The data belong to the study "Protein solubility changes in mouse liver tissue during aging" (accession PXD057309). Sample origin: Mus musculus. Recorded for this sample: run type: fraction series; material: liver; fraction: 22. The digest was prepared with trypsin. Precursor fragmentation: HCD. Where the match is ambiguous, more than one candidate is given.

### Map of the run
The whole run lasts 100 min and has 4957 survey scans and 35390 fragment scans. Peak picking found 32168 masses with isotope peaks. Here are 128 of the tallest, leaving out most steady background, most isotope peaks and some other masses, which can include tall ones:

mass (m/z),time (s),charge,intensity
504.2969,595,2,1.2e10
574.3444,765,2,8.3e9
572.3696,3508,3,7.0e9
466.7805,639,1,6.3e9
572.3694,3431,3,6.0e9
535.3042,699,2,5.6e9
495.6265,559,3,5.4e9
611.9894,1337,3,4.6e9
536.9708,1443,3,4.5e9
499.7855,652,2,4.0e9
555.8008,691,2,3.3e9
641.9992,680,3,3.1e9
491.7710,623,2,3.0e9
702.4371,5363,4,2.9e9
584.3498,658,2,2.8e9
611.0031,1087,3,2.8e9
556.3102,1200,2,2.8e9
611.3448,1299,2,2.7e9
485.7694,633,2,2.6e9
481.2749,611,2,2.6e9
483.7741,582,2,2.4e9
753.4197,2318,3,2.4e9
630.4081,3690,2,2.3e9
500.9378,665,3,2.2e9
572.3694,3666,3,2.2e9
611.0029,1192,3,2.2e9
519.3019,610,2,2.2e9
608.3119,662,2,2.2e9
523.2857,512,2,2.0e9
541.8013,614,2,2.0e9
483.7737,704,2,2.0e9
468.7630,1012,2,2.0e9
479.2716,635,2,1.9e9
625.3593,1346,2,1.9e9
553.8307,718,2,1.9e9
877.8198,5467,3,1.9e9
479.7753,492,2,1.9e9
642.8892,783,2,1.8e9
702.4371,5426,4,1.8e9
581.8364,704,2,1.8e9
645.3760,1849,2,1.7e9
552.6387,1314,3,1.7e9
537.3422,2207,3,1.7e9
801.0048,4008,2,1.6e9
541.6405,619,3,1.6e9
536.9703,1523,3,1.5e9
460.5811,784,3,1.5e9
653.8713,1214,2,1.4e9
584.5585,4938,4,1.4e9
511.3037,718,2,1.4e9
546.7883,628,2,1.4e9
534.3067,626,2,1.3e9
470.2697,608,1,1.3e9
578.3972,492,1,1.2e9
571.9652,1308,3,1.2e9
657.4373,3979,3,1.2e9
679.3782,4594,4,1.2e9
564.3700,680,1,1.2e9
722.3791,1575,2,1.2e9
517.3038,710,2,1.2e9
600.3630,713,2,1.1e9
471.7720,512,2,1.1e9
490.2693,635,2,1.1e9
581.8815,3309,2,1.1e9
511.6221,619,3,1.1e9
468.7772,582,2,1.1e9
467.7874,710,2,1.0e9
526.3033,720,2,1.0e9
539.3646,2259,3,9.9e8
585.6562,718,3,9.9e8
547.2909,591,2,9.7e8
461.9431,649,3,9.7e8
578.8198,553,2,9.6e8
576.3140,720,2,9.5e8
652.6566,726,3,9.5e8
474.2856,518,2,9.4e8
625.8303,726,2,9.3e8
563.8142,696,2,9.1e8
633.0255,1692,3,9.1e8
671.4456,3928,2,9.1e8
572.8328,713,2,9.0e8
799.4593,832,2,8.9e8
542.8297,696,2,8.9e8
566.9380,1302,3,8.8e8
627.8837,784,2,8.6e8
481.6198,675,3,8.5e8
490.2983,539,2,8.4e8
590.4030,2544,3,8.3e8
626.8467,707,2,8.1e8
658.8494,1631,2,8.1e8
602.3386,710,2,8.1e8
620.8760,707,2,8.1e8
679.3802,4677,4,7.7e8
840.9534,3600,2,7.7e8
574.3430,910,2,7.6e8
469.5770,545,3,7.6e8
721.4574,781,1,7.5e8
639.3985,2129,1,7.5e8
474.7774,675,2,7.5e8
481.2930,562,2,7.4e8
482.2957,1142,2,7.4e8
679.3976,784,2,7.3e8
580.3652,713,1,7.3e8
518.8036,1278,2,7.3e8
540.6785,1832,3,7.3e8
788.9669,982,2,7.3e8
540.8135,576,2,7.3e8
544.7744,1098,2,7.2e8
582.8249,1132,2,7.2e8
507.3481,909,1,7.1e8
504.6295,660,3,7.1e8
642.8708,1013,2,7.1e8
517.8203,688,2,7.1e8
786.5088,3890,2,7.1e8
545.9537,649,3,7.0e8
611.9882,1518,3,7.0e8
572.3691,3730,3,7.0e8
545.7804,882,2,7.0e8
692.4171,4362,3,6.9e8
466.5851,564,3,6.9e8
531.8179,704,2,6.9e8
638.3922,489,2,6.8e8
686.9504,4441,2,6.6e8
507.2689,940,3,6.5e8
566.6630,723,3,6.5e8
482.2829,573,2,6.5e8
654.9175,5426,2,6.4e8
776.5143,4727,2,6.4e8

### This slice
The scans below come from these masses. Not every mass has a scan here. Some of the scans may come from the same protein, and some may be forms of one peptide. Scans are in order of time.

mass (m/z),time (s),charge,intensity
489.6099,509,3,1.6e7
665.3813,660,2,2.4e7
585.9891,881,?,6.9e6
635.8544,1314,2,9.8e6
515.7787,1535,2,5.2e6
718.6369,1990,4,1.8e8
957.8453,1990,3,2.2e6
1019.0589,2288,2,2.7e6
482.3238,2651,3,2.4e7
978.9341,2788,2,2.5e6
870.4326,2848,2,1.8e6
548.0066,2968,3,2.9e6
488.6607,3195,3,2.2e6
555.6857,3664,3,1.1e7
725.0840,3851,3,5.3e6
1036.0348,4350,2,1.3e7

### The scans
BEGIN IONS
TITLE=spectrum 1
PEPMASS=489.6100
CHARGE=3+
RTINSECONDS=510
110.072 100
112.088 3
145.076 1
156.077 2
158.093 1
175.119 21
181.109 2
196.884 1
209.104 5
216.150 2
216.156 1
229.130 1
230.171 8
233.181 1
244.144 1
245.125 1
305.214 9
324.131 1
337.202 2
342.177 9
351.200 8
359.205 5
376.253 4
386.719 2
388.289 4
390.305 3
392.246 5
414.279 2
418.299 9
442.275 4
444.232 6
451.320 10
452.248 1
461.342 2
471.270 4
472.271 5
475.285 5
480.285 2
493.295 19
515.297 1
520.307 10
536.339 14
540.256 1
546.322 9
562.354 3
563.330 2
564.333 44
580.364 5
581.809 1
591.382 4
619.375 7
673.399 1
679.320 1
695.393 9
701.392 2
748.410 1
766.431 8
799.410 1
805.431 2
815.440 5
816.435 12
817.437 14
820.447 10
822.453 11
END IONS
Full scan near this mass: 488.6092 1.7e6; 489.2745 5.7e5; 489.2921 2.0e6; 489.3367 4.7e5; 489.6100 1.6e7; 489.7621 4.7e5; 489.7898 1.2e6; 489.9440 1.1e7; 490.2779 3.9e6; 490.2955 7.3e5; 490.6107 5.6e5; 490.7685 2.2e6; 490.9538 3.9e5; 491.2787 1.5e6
Annotation: y_1 (451.320) | y_2 (580.364) | y_3 (695.393) | y_4 (766.431) | y_5^2 (452.248) | b_1 (392.246) | b_2 (493.295) | b_3 (564.333) | b_4 (701.392) | b_4^2 (351.200) | b_5^2 (386.719) | b_6^2 (444.232) | y_2-H2O (562.354) | b_2-H2O (475.285) | b_3-H2O (546.322) | a_3 (536.339) | a_4 (673.399) | AH-CO internal (181.109) | AH internal (209.104) | HAD internal (324.131) | H immonium (110.072) | tag ion (305.214)
What it could be:
- [+304.2071]-STAHADEK[+304.2071] - 99%
From: Macrophage colony-stimulating factor 1 receptor (Csf1r, P09581)

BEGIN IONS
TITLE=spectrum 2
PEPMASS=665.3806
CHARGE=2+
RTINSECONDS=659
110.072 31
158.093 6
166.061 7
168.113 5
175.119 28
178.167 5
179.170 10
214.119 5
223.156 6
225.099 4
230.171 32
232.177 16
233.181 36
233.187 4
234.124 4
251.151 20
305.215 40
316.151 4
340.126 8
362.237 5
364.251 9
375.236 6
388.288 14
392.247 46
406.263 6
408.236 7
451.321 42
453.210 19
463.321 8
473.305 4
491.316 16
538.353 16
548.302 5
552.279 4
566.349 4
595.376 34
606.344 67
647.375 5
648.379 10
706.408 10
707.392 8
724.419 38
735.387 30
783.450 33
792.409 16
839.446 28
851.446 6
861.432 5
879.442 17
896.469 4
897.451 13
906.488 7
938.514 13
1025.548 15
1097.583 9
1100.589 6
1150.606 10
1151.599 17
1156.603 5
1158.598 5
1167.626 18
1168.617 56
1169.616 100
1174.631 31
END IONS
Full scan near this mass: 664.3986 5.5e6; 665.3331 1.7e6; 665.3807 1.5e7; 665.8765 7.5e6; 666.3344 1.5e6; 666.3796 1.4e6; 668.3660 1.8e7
Annotation: y_1 (451.321) | y_2 (538.353) | y_3 (595.376) | y_4 (724.419) | y_5 (839.446) | y_6 (938.514) | b_1 (392.247) | b_2 (491.316) | b_3 (606.344) | b_4 (735.387) | b_5 (792.409) | b_6 (879.442) | y_4-H2O (706.408) | y_4-NH3 (707.392) | b_2-H2O (473.305) | b_6-H2O (861.432) | a_1 (364.251) | a_2 (463.321) | a_6 (851.446) | tag ion (305.215)
What it could be:
- [+304.2071]-SVDEGSK[+304.2071] - 99%
From: USP6 N-terminal-like protein (Usp6nl, Q80XC3) (or a close relative)

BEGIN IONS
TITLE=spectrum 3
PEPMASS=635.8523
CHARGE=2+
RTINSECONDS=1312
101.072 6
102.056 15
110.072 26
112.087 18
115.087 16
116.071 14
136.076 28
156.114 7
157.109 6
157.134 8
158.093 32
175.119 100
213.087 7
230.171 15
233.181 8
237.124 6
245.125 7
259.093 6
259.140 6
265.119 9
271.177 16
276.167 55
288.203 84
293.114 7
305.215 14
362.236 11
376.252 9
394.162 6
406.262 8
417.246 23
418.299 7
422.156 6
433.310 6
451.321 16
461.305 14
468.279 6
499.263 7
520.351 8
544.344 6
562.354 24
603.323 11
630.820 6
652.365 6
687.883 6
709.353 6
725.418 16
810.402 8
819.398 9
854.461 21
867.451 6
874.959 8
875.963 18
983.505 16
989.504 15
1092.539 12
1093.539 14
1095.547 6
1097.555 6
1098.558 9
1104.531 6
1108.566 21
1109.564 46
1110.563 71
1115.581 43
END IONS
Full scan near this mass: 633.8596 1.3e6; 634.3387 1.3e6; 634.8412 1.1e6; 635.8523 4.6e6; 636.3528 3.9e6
Annotation: y_1 (175.119) | y_2 (288.203) | y_3 (417.246) | y_5 (709.353) | y_6 (810.402) | b_1 (362.236) | b_2 (461.305) | b_3 (562.354) | b_4 (725.418) | b_5 (854.461) | b_6 (983.505) | y_1-H2O (157.109) | y_1-NH3 (158.093) | y_2-NH3 (271.177) | b_3-H2O (544.344) | a_2 (433.310) | TYE internal (394.162) | YEE internal (422.156) | E immonium (102.056) | R-NH3 immonium (112.087) | Y immonium (136.076) | tag ion (305.215)
What it could be:
- [+304.2071]-GVTYEELR - 99%
From: OCIA domain-containing protein 1 (Ociad1, Q9CRD0)
Further peaks fit a co-eluting peptide: [+304.2071]-IVERDGLSEAAAQSR (3+), giving y_6 (603.323) | y_8 (819.398) | y_10 (989.504) | y_11 (1104.531)

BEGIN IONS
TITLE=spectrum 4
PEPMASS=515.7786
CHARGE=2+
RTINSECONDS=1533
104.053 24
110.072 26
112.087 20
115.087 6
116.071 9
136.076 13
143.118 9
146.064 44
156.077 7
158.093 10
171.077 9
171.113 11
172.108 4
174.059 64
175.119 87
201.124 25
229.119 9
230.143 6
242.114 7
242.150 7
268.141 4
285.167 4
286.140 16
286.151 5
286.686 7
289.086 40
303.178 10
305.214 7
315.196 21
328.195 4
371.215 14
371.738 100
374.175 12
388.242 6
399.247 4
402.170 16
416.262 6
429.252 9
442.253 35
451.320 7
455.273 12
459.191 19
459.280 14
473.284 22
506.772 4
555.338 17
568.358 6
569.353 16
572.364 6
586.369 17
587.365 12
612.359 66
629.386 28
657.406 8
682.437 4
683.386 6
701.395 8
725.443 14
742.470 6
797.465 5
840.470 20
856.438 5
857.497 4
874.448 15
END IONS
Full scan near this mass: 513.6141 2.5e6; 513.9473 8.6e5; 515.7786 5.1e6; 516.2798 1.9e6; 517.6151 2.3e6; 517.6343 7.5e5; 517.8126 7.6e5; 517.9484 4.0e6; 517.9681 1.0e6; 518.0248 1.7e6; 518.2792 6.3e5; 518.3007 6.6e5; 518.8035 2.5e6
Annotation: y_1 (175.119) | y_3 (388.242) | y_4 (459.280) | y_4^2 (230.143) | y_5 (572.364) | y_5^2 (286.686) | y_6 (629.386) | y_6^2 (315.196) | y_7 (742.470) | y_7^2 (371.738) | y_8 (857.497) | y_8^2 (429.252) | b_1 (174.059) | b_2 (289.086) | b_3 (402.170) | b_4 (459.191) | b_8 (856.438) | y_1-NH3 (158.093) | y_3-NH3 (371.215) | y_4-NH3 (442.253) | y_5-NH3 (555.338) | y_6-NH3 (612.359) | y_7-NH3 (725.443) | y_8-NH3 (840.470) | a_1 (146.064) | a_3 (374.175) | prec-H2O^2 (506.772) | LG-CO internal (143.118) | LG internal (171.113) | DL-CO internal (201.124) | DL internal (229.119) | GLA internal (242.150) | AGR internal (285.167) | DLG internal (286.140) | M immonium (104.053) | R-NH3 immonium (112.087)
What it could be:
- [+42.0106]-MDLGLAGRR - 99%
From: L-xylulose reductase (Dcxr, Q91X52)

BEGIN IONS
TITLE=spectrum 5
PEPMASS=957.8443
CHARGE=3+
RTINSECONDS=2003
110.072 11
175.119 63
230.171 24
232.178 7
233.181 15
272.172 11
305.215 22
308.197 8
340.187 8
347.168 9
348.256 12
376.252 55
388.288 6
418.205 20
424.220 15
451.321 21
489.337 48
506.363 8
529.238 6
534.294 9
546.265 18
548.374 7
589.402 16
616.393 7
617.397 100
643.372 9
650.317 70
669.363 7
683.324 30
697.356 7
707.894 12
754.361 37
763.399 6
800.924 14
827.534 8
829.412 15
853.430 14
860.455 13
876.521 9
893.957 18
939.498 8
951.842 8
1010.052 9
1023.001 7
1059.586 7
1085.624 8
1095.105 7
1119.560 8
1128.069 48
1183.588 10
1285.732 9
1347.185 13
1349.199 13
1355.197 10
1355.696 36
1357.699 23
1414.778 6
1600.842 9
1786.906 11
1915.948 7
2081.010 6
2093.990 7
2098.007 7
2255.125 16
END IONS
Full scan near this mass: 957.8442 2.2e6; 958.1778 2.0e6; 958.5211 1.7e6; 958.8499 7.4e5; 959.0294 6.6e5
Annotation: y_1 (175.119) | y_3 (347.168) | y_4 (418.205) | y_5 (546.265) | y_6 (683.324) | y_7 (754.361) | y_8 (853.430) | y_9 (1285.732) | y_9^2 (643.372) | y_10 (1414.778) | y_10^2 (707.894) | y_12 (1600.842) | y_12^2 (800.924) | y_14 (1786.906) | y_14^2 (893.957) | y_15 (1915.948) | y_16^2 (1023.001) | y_18 (2255.125) | y_18^2 (1128.069) | b_1 (376.252) | b_2 (489.337) | b_3 (617.397) | b_5 (827.534) | b_7 (1085.624) | b_13^2 (1010.052) | b_14^2 (1059.586) | b_15^2 (1095.105) | b_20^2 (1349.199) | y_5-NH3 (529.238) | y_18-NH3^2 (1119.560) | y_19-NH3^2 (1183.588) | a_1 (348.256) | a_3 (589.402) | prec-H2O^3 (951.842) | PLE internal (340.187) | H immonium (110.072) | tag ion (305.215)
What it could be:
- [+304.2071]-ALQPLEEGEGEEK[+304.2071]VAHQAGDR - 99%
From: Major vault protein (Mvp, Q9EQK5)

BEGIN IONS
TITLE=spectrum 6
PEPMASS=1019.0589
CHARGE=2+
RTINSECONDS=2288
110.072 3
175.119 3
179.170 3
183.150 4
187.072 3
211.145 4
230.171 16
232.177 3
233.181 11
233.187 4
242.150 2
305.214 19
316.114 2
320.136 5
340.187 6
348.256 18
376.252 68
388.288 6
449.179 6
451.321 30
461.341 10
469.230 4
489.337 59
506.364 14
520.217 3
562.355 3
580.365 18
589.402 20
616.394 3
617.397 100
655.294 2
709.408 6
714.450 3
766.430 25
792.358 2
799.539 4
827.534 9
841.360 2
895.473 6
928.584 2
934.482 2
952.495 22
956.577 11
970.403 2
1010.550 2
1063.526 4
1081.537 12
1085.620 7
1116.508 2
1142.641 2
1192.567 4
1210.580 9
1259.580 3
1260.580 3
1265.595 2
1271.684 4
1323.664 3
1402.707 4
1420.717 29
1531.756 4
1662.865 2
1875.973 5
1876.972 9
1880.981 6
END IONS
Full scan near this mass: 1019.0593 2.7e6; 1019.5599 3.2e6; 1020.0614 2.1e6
Compared with scan 5, the neutral mass is about 834.41 Da lighter. The peaks in common include scan 5's b_1, b_2, b_3, b_5 and b_7. Shifted by that mass: that scan's y_9 to 451.321 (y_1 here), y_10 to 580.365 (y_2 here), y_12 to 766.430 (y_4 here), y_14 to 952.495 (y_6 here), y_15 to 1081.537 (y_7 here).
Annotation: y_1 (451.321) | y_2 (580.365) | y_3 (709.408) | y_4 (766.430) | y_5 (895.473) | y_6 (952.495) | y_7 (1081.537) | y_8 (1210.580) | y_9 (1323.664) | y_10 (1420.717) | b_1 (376.252) | b_2 (489.337) | b_3 (617.397) | b_4 (714.450) | b_5 (827.534) | b_6 (956.577) | b_7 (1085.620) | b_8 (1142.641) | b_9 (1271.684) | y_2-H2O (562.355) | y_6-H2O (934.482) | y_7-H2O (1063.526) | y_8-H2O (1192.567) | y_10-H2O (1402.707) | y_11-NH3 (1531.756) | a_1 (348.256) | a_2 (461.341) | a_3 (589.402) | a_5 (799.539) | a_6 (928.584) | prec-NH3^2 (1010.550) | PL-CO internal (183.150) | EG internal (187.072) | PL internal (211.145) | LQ internal (242.150) | EEG internal (316.114) | PLE internal (340.187) | PLEE internal (469.230) | PLEEGE internal (655.294) | tag ion (305.214)
What it could be:
- [+304.2071]-ALQPLEEGEGEEK[+304.2071] - 99%
From: Major vault protein (Mvp, Q9EQK5)

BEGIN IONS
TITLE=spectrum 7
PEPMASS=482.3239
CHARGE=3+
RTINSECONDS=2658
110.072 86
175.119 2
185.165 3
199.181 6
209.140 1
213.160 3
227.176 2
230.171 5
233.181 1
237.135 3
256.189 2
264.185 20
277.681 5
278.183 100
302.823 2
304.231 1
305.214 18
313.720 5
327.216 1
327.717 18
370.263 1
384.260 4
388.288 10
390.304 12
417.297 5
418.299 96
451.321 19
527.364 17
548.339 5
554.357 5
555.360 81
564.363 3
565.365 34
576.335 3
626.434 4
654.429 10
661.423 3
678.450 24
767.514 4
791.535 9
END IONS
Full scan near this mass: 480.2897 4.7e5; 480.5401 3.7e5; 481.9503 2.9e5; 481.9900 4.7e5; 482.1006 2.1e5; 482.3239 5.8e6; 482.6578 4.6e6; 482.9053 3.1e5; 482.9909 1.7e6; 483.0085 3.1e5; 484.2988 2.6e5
Annotation: y_1 (451.321) | y_2 (565.365) | y_3 (678.450) | y_4 (791.535) | b_1 (418.299) | b_2 (555.360) | b_2^2 (278.183) | b_3 (654.429) | b_3^2 (327.717) | b_4 (767.514) | b_4^2 (384.260) | y_2-NH3 (548.339) | y_3-NH3 (661.423) | a_1 (390.304) | a_2 (527.364) | a_3 (626.434) | VL-CO internal (185.165) | LL-CO internal (199.181) | HV-CO internal (209.140) | VL internal (213.160) | LL internal (227.176) | HV internal (237.135) | H immonium (110.072) | tag ion (305.214)
What it could be:
- [+304.2071]-LHVLLNK[+304.2071] - 99%
From: E3 ubiquitin-protein ligase RNF213 (Rnf213, E9Q555)

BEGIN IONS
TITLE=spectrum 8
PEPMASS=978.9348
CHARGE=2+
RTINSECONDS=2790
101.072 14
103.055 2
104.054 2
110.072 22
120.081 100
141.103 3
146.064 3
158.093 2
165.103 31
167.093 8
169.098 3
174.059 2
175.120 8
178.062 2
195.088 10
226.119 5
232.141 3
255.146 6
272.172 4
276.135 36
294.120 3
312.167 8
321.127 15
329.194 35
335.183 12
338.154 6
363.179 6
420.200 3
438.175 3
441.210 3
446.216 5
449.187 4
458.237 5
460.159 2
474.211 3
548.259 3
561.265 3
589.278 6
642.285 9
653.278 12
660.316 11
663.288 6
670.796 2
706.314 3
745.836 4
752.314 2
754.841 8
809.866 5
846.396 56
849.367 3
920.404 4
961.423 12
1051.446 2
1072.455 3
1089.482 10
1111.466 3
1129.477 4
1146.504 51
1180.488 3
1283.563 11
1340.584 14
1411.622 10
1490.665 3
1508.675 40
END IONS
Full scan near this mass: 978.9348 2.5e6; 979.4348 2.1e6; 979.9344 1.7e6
Annotation: y_1 (175.120) | y_2 (272.172) | y_3 (329.194) | y_4 (458.237) | y_5 (589.278) | y_6 (660.316) | y_7 (846.396) | y_8 (961.423) | y_9 (1089.482) | y_10 (1146.504) | y_11 (1283.563) | y_11^2 (642.285) | y_12 (1340.584) | y_12^2 (670.796) | y_13 (1411.622) | y_13^2 (706.314) | y_14 (1508.675) | y_14^2 (754.841) | b_1 (174.059) | b_2 (321.127) | b_3 (449.187) | b_10 (1111.466) | y_1-NH3 (158.093) | y_2-NH3 (255.146) | y_3-NH3 (312.167) | y_4-NH3 (441.210) | y_9-NH3 (1072.455) | y_10-NH3 (1129.477) | y_14-H2O (1490.665) | y_14-H2O^2 (745.836) | y_15-H2O^2 (809.866) | a_1 (146.064) | PA-CO internal (141.103) | GH-CO internal (167.093) | PA internal (169.098) | GH internal (195.088) | QP internal (226.119) | FQ internal (276.135) | PAGH internal (363.179) | PAGHG internal (420.200) | HGQD internal (438.175) | PAGHGQ internal (548.259) | Q immonium (101.072) | M immonium (104.054) | H immonium (110.072) | F immonium (120.081)
What it could be:
- [+42.0106]-MFQPAGHGQDWAMEGPR - 99%
From: NF-kappa-B inhibitor alpha (Nfkbia, Q9Z1E3)

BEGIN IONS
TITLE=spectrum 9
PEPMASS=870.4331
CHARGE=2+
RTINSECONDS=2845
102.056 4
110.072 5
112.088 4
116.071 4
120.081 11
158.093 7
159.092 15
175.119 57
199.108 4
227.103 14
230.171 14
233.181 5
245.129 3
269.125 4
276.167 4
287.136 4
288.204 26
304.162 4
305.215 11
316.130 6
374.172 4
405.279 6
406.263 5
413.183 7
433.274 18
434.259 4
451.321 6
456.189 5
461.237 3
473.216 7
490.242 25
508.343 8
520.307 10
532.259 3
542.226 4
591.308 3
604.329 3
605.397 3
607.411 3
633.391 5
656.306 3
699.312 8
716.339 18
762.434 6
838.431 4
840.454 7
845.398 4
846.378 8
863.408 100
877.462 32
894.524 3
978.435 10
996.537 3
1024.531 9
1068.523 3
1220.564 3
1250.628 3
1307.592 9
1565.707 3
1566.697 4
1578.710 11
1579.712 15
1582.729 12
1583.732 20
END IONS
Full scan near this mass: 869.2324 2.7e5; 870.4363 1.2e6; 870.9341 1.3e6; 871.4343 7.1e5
Annotation: y_1 (175.119) | y_2 (304.162) | y_3 (490.242) | y_5 (716.339) | y_6 (863.408) | y_7 (978.435) | y_9 (1220.564) | y_10 (1307.592) | b_1 (433.274) | b_2 (520.307) | b_3 (633.391) | b_4 (762.434) | b_5 (877.462) | b_6 (1024.531) | b_8 (1250.628) | y_1-NH3 (158.093) | y_2-NH3 (287.136) | y_3-NH3 (473.216) | y_5-NH3 (699.312) | y_6-H2O (845.398) | y_6-NH3 (846.378) | a_1 (405.279) | a_3 (605.397) | a_6 (996.537) | PE-CO internal (199.108) | PE internal (227.103) | FP internal (245.129) | EW internal (316.130) | FPE internal (374.172) | PEW internal (413.183) | PEWE internal (542.226) | E immonium (102.056) | R-NH3 immonium (112.088) | F immonium (120.081) | W immonium (159.092) | tag ion (305.215)
What it could be:
- [+304.2071]-QSLEDFPEWER - 99%
From: Poly(ADP-ribose) glycohydrolase (Parg, O88622)

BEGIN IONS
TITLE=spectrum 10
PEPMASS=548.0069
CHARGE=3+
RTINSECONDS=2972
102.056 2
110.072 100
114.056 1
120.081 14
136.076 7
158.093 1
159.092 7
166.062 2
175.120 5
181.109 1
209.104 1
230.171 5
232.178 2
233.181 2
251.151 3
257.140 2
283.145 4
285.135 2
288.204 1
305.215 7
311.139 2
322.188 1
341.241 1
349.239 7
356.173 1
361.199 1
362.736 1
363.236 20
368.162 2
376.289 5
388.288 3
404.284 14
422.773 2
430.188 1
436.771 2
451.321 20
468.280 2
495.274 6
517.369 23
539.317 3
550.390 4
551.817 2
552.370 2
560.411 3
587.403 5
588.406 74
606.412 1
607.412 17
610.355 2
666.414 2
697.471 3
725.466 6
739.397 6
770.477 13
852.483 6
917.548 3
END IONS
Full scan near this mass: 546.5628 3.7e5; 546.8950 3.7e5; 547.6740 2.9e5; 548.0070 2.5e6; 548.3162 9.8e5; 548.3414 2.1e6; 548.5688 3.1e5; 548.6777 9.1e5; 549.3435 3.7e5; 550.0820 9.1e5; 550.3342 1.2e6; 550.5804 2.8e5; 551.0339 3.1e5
Annotation: y_1 (451.321) | y_2 (550.390) | y_3 (607.412) | y_4 (770.477) | y_5 (917.548) | b_1 (404.284) | b_2 (517.369) | b_3 (588.406) | b_4 (725.466) | b_4^2 (363.236) | b_5^2 (436.771) | a_1 (376.289) | a_3 (560.411) | a_4 (697.471) | AH-CO internal (181.109) | AH internal (209.104) | HF-CO internal (257.140) | FY-CO internal (283.145) | HF internal (285.135) | FY internal (311.139) | LAH internal (322.188) | AHF internal (356.173) | FYG internal (368.162) | H immonium (110.072) | F immonium (120.081) | Y immonium (136.076) | tag ion (305.215)
What it could be:
- [+304.2071]-VLAHFYGVK[+304.2071] - 99%
From: Steroid hormone receptor ERR1 (Esrra, O08580)

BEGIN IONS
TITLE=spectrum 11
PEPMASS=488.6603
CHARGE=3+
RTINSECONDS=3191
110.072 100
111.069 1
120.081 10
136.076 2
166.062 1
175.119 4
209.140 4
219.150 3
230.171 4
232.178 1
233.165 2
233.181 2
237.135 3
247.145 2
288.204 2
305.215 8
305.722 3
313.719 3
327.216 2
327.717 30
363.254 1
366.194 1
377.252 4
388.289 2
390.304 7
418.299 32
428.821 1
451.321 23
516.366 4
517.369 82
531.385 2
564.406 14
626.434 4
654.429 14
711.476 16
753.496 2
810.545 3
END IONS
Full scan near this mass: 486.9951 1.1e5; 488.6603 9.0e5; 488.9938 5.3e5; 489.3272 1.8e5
Annotation: y_1 (451.321) | y_2 (564.406) | y_3 (711.476) | y_4 (810.545) | b_1 (418.299) | b_2 (517.369) | b_3 (654.429) | b_3^2 (327.717) | b_4 (753.496) | b_4^2 (377.252) | a_1 (390.304) | a_3 (626.434) | VH-CO internal (209.140) | VF-CO internal (219.150) | VH internal (237.135) | VF internal (247.145) | H immonium (110.072) | F immonium (120.081) | tag ion (305.215)
What it could be:
- [+304.2071]-LVHVFIK[+304.2071] - 99%
From: E3 ubiquitin-protein ligase RNF213 (Rnf213, E9Q555)

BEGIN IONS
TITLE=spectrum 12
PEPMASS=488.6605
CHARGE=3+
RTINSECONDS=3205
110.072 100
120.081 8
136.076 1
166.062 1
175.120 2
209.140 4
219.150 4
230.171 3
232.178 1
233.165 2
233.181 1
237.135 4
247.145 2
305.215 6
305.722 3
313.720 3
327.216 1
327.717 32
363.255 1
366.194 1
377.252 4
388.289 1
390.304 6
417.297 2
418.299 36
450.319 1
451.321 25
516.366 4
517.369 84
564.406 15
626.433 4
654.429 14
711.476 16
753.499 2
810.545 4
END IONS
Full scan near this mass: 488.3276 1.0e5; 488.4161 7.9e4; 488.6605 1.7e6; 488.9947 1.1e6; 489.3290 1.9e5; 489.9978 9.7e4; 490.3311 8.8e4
Same precursor as scan 11 and at about the same time. The peaks in common include that scan's b_3, b_3^2, b_4, b_4^2, y_1, y_2, y_3 and y_4.
Annotation: y_1 (451.321) | y_2 (564.406) | y_3 (711.476) | y_4 (810.545) | b_1 (418.299) | b_2 (517.369) | b_3 (654.429) | b_3^2 (327.717) | b_4 (753.499) | b_4^2 (377.252) | a_1 (390.304) | a_3 (626.433) | VH-CO internal (209.140) | VF-CO internal (219.150) | VH internal (237.135) | VF internal (247.145) | H immonium (110.072) | F immonium (120.081) | tag ion (305.215)
What it could be:
- [+304.2071]-LVHVFIK[+304.2071] - 99%
From: E3 ubiquitin-protein ligase RNF213 (Rnf213, E9Q555)

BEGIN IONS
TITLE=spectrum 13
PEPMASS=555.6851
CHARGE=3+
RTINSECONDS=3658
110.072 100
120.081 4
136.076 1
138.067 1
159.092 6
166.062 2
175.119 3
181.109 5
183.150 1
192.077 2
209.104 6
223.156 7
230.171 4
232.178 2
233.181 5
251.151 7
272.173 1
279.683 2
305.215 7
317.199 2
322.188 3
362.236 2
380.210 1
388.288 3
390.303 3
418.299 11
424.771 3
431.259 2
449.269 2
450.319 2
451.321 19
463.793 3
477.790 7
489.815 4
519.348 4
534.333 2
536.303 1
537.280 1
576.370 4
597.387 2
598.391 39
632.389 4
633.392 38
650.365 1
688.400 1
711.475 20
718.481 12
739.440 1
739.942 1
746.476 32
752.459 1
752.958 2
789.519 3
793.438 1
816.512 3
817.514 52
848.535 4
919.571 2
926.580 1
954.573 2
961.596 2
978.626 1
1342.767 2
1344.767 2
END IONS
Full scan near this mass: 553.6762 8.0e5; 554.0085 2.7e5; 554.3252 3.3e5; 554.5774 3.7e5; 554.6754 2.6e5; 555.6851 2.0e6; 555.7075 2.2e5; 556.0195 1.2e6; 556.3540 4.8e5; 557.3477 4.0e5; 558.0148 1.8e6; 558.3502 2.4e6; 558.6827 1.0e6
Annotation: y_1 (451.321) | y_3 (711.475) | b_1 (418.299) | b_6 (954.573) | b_6^2 (477.790) | a_1 (390.303) | a_6 (926.580) | F immonium (120.081) | tag ion (305.215)
What it could be:
- [+304.2071]-LPPREGFLK[+304.2071] - 30%
- [+304.2071]-LPPREGLFK[+304.2071] - 10%
From: Mitochondrial inner membrane protein OXA1L (Oxa1l, Q8BGA9), if the peptide is right

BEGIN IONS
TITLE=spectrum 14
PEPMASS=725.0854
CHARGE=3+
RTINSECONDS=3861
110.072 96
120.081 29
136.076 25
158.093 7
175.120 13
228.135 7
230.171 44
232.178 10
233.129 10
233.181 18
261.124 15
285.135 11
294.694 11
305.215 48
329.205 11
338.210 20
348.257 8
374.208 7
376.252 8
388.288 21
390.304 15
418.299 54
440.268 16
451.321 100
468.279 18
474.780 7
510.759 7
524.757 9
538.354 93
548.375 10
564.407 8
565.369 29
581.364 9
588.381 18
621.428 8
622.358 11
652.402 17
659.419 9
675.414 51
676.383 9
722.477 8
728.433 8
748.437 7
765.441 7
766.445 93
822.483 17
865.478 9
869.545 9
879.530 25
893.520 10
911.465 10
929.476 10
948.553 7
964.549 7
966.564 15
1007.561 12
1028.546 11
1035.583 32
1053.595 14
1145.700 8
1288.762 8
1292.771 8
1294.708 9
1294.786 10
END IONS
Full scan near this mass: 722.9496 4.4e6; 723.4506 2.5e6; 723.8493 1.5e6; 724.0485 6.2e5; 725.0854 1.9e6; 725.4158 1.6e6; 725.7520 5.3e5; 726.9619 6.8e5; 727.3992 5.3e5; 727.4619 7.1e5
Annotation: y_1 (451.321) | y_2 (538.354) | y_3 (675.414) | y_3^2 (338.210) | y_4 (822.483) | y_5 (893.520) | y_6 (1007.561) | y_9 (1294.708) | b_1 (418.299) | b_2 (565.369) | b_3 (652.402) | b_4 (766.445) | b_5 (879.530) | b_6 (966.564) | b_7 (1053.595) | y_3-H2O^2 (329.205) | b_4-H2O (748.437) | b_6-H2O (948.553) | b_7-H2O (1035.583) | a_1 (390.304) | NI internal (228.135) | FH internal (285.135) | H immonium (110.072) | F immonium (120.081) | tag ion (305.215)
What it could be:
- [+304.2071]-IFSNISSINAFHSK[+304.2071] - 99%
From: FYVE, RhoGEF and PH domain-containing protein 4 (Fgd4, Q91ZT5)

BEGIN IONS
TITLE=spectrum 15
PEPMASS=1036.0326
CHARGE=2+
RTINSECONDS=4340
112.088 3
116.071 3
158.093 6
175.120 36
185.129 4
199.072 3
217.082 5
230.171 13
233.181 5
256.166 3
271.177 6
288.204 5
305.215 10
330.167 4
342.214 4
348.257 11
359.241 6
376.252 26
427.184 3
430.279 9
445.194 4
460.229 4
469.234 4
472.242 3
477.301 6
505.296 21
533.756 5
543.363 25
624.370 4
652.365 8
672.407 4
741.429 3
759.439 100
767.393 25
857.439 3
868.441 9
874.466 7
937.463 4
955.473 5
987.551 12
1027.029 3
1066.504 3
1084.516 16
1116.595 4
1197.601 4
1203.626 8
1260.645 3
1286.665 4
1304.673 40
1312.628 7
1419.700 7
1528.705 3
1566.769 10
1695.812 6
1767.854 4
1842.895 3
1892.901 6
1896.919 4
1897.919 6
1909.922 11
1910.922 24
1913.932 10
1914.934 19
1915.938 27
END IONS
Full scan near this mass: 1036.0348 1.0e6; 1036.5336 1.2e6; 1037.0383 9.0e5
Annotation: y_1 (175.120) | y_2 (288.204) | y_3 (359.241) | y_4 (430.279) | y_5 (543.363) | y_6 (672.407) | y_7 (759.439) | y_8 (874.466) | y_9 (987.551) | y_10 (1116.595) | y_11 (1203.626) | y_12 (1304.673) | y_13 (1419.700) | y_14 (1566.769) | y_15 (1695.812) | b_1 (376.252) | b_2 (505.296) | b_3 (652.365) | b_4 (767.393) | b_5 (868.441) | b_6 (955.473) | b_7 (1084.516) | b_8 (1197.601) | b_9 (1312.628) | b_11 (1528.705) | y_1-NH3 (158.093) | y_2-NH3 (271.177) | y_3-NH3 (342.214) | y_7-H2O (741.429) | y_8-NH3 (857.439) | y_12-H2O (1286.665) | b_6-H2O (937.463) | b_7-H2O (1066.504) | a_1 (348.257) | a_2 (477.301) | a_3 (624.370) | prec-H2O^2 (1027.029) | IA internal (185.129) | DT-H2O internal (199.072) | DT internal (217.082) | IAA internal (256.166) | SEI internal (330.167) | SEID internal (445.194) | R-NH3 immonium (112.088) | tag ion (305.215)
What it could be:
- [+304.2071]-AEFDTSEIDSEIAALR - 99%
From: Mannose-binding protein C (Mbl2, P41317)

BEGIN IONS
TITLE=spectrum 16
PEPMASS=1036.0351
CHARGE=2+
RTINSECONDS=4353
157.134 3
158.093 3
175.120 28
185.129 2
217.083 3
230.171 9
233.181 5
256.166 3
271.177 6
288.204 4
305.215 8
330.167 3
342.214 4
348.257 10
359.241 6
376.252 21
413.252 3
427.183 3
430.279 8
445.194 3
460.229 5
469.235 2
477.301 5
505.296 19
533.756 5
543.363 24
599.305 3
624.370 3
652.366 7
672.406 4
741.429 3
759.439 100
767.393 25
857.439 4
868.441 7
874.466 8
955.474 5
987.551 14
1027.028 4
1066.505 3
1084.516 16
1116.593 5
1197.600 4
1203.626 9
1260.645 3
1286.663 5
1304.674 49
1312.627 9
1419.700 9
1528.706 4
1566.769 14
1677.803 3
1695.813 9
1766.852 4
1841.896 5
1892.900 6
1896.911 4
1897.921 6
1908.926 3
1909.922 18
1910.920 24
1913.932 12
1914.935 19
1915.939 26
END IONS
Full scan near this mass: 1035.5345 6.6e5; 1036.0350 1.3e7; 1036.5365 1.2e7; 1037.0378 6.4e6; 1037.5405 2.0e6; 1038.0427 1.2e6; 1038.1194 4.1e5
The same precursor as scan 15 and at about the same time. Shared peaks include that scan's y_8, y_9, y_10, y_11, y_12, y_13, y_14 and y_15.
Annotation: y_1 (175.120) | y_2 (288.204) | y_3 (359.241) | y_4 (430.279) | y_5 (543.363) | y_6 (672.406) | y_7 (759.439) | y_8 (874.466) | y_9 (987.551) | y_10 (1116.593) | y_11 (1203.626) | y_12 (1304.674) | y_13 (1419.700) | y_14 (1566.769) | y_15 (1695.813) | b_1 (376.252) | b_2 (505.296) | b_3 (652.366) | b_4 (767.393) | b_5 (868.441) | b_6 (955.474) | b_7 (1084.516) | b_8 (1197.600) | b_9 (1312.627) | b_11 (1528.706) | y_1-NH3 (158.093) | y_2-NH3 (271.177) | y_3-NH3 (342.214) | y_4-NH3 (413.252) | y_7-H2O (741.429) | y_8-NH3 (857.439) | y_12-H2O (1286.663) | y_15-H2O (1677.803) | b_7-H2O (1066.505) | a_1 (348.257) | a_2 (477.301) | a_3 (624.370) | prec-H2O^2 (1027.028) | IA-CO internal (157.134) | IA internal (185.129) | DT internal (217.083) | IAA internal (256.166) | SEI internal (330.167) | SEID internal (445.194) | tag ion (305.215)
What it could be:
- [+304.2071]-AEFDTSEIDSEIAALR - 99%
From: Mannose-binding protein C (Mbl2, P41317)

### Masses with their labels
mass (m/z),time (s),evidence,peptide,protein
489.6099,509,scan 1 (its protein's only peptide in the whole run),[+304.2071]-STAHADEK[+304.2071],Csf1r (rests on one peptide)
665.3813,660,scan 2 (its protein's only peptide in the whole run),[+304.2071]-SVDEGSK[+304.2071],Usp6nl (or a close relative) (rests on one peptide)
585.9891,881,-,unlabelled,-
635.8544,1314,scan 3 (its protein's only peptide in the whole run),[+304.2071]-GVTYEELR,Ociad1 (rests on one peptide)
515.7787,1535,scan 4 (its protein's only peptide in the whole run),[+42.0106]-MDLGLAGRR,Dcxr (rests on one peptide)
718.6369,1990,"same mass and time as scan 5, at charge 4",[+304.2071]-ALQPLEEGEGEEK[+304.2071]VAHQAGDR,Mvp
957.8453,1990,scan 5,[+304.2071]-ALQPLEEGEGEEK[+304.2071]VAHQAGDR,Mvp
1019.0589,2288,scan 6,[+304.2071]-ALQPLEEGEGEEK[+304.2071],Mvp
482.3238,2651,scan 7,[+304.2071]-LHVLLNK[+304.2071],Rnf213
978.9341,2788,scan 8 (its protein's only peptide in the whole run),[+42.0106]-MFQPAGHGQDWAMEGPR,Nfkbia (rests on one peptide)
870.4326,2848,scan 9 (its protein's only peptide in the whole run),[+304.2071]-QSLEDFPEWER,Parg (rests on one peptide)
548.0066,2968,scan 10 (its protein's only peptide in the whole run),[+304.2071]-VLAHFYGVK[+304.2071],Esrra (rests on one peptide)
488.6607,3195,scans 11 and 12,[+304.2071]-LVHVFIK[+304.2071],Rnf213
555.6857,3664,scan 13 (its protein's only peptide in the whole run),[+304.2071]-LPPREGFLK[+304.2071] (only a guess),"Oxa1l, if the peptide is right (rests on one peptide)"
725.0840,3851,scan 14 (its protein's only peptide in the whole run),[+304.2071]-IFSNISSINAFHSK[+304.2071],Fgd4 (rests on one peptide)
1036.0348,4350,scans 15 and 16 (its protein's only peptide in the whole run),[+304.2071]-AEFDTSEIDSEIAALR,Mbl2 (rests on one peptide)

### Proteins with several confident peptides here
- Scans 5 and 6: 2 peptides of Major vault protein (Mvp, Q9EQK5). These scans cover residues 336-356 of its 861 residues.
- Scans 7, 11 and 12: 2 peptides of E3 ubiquitin-protein ligase RNF213 (Rnf213, E9Q555). These scans cover residues 1583-1589 and 3531-3537 of its 5148 residues.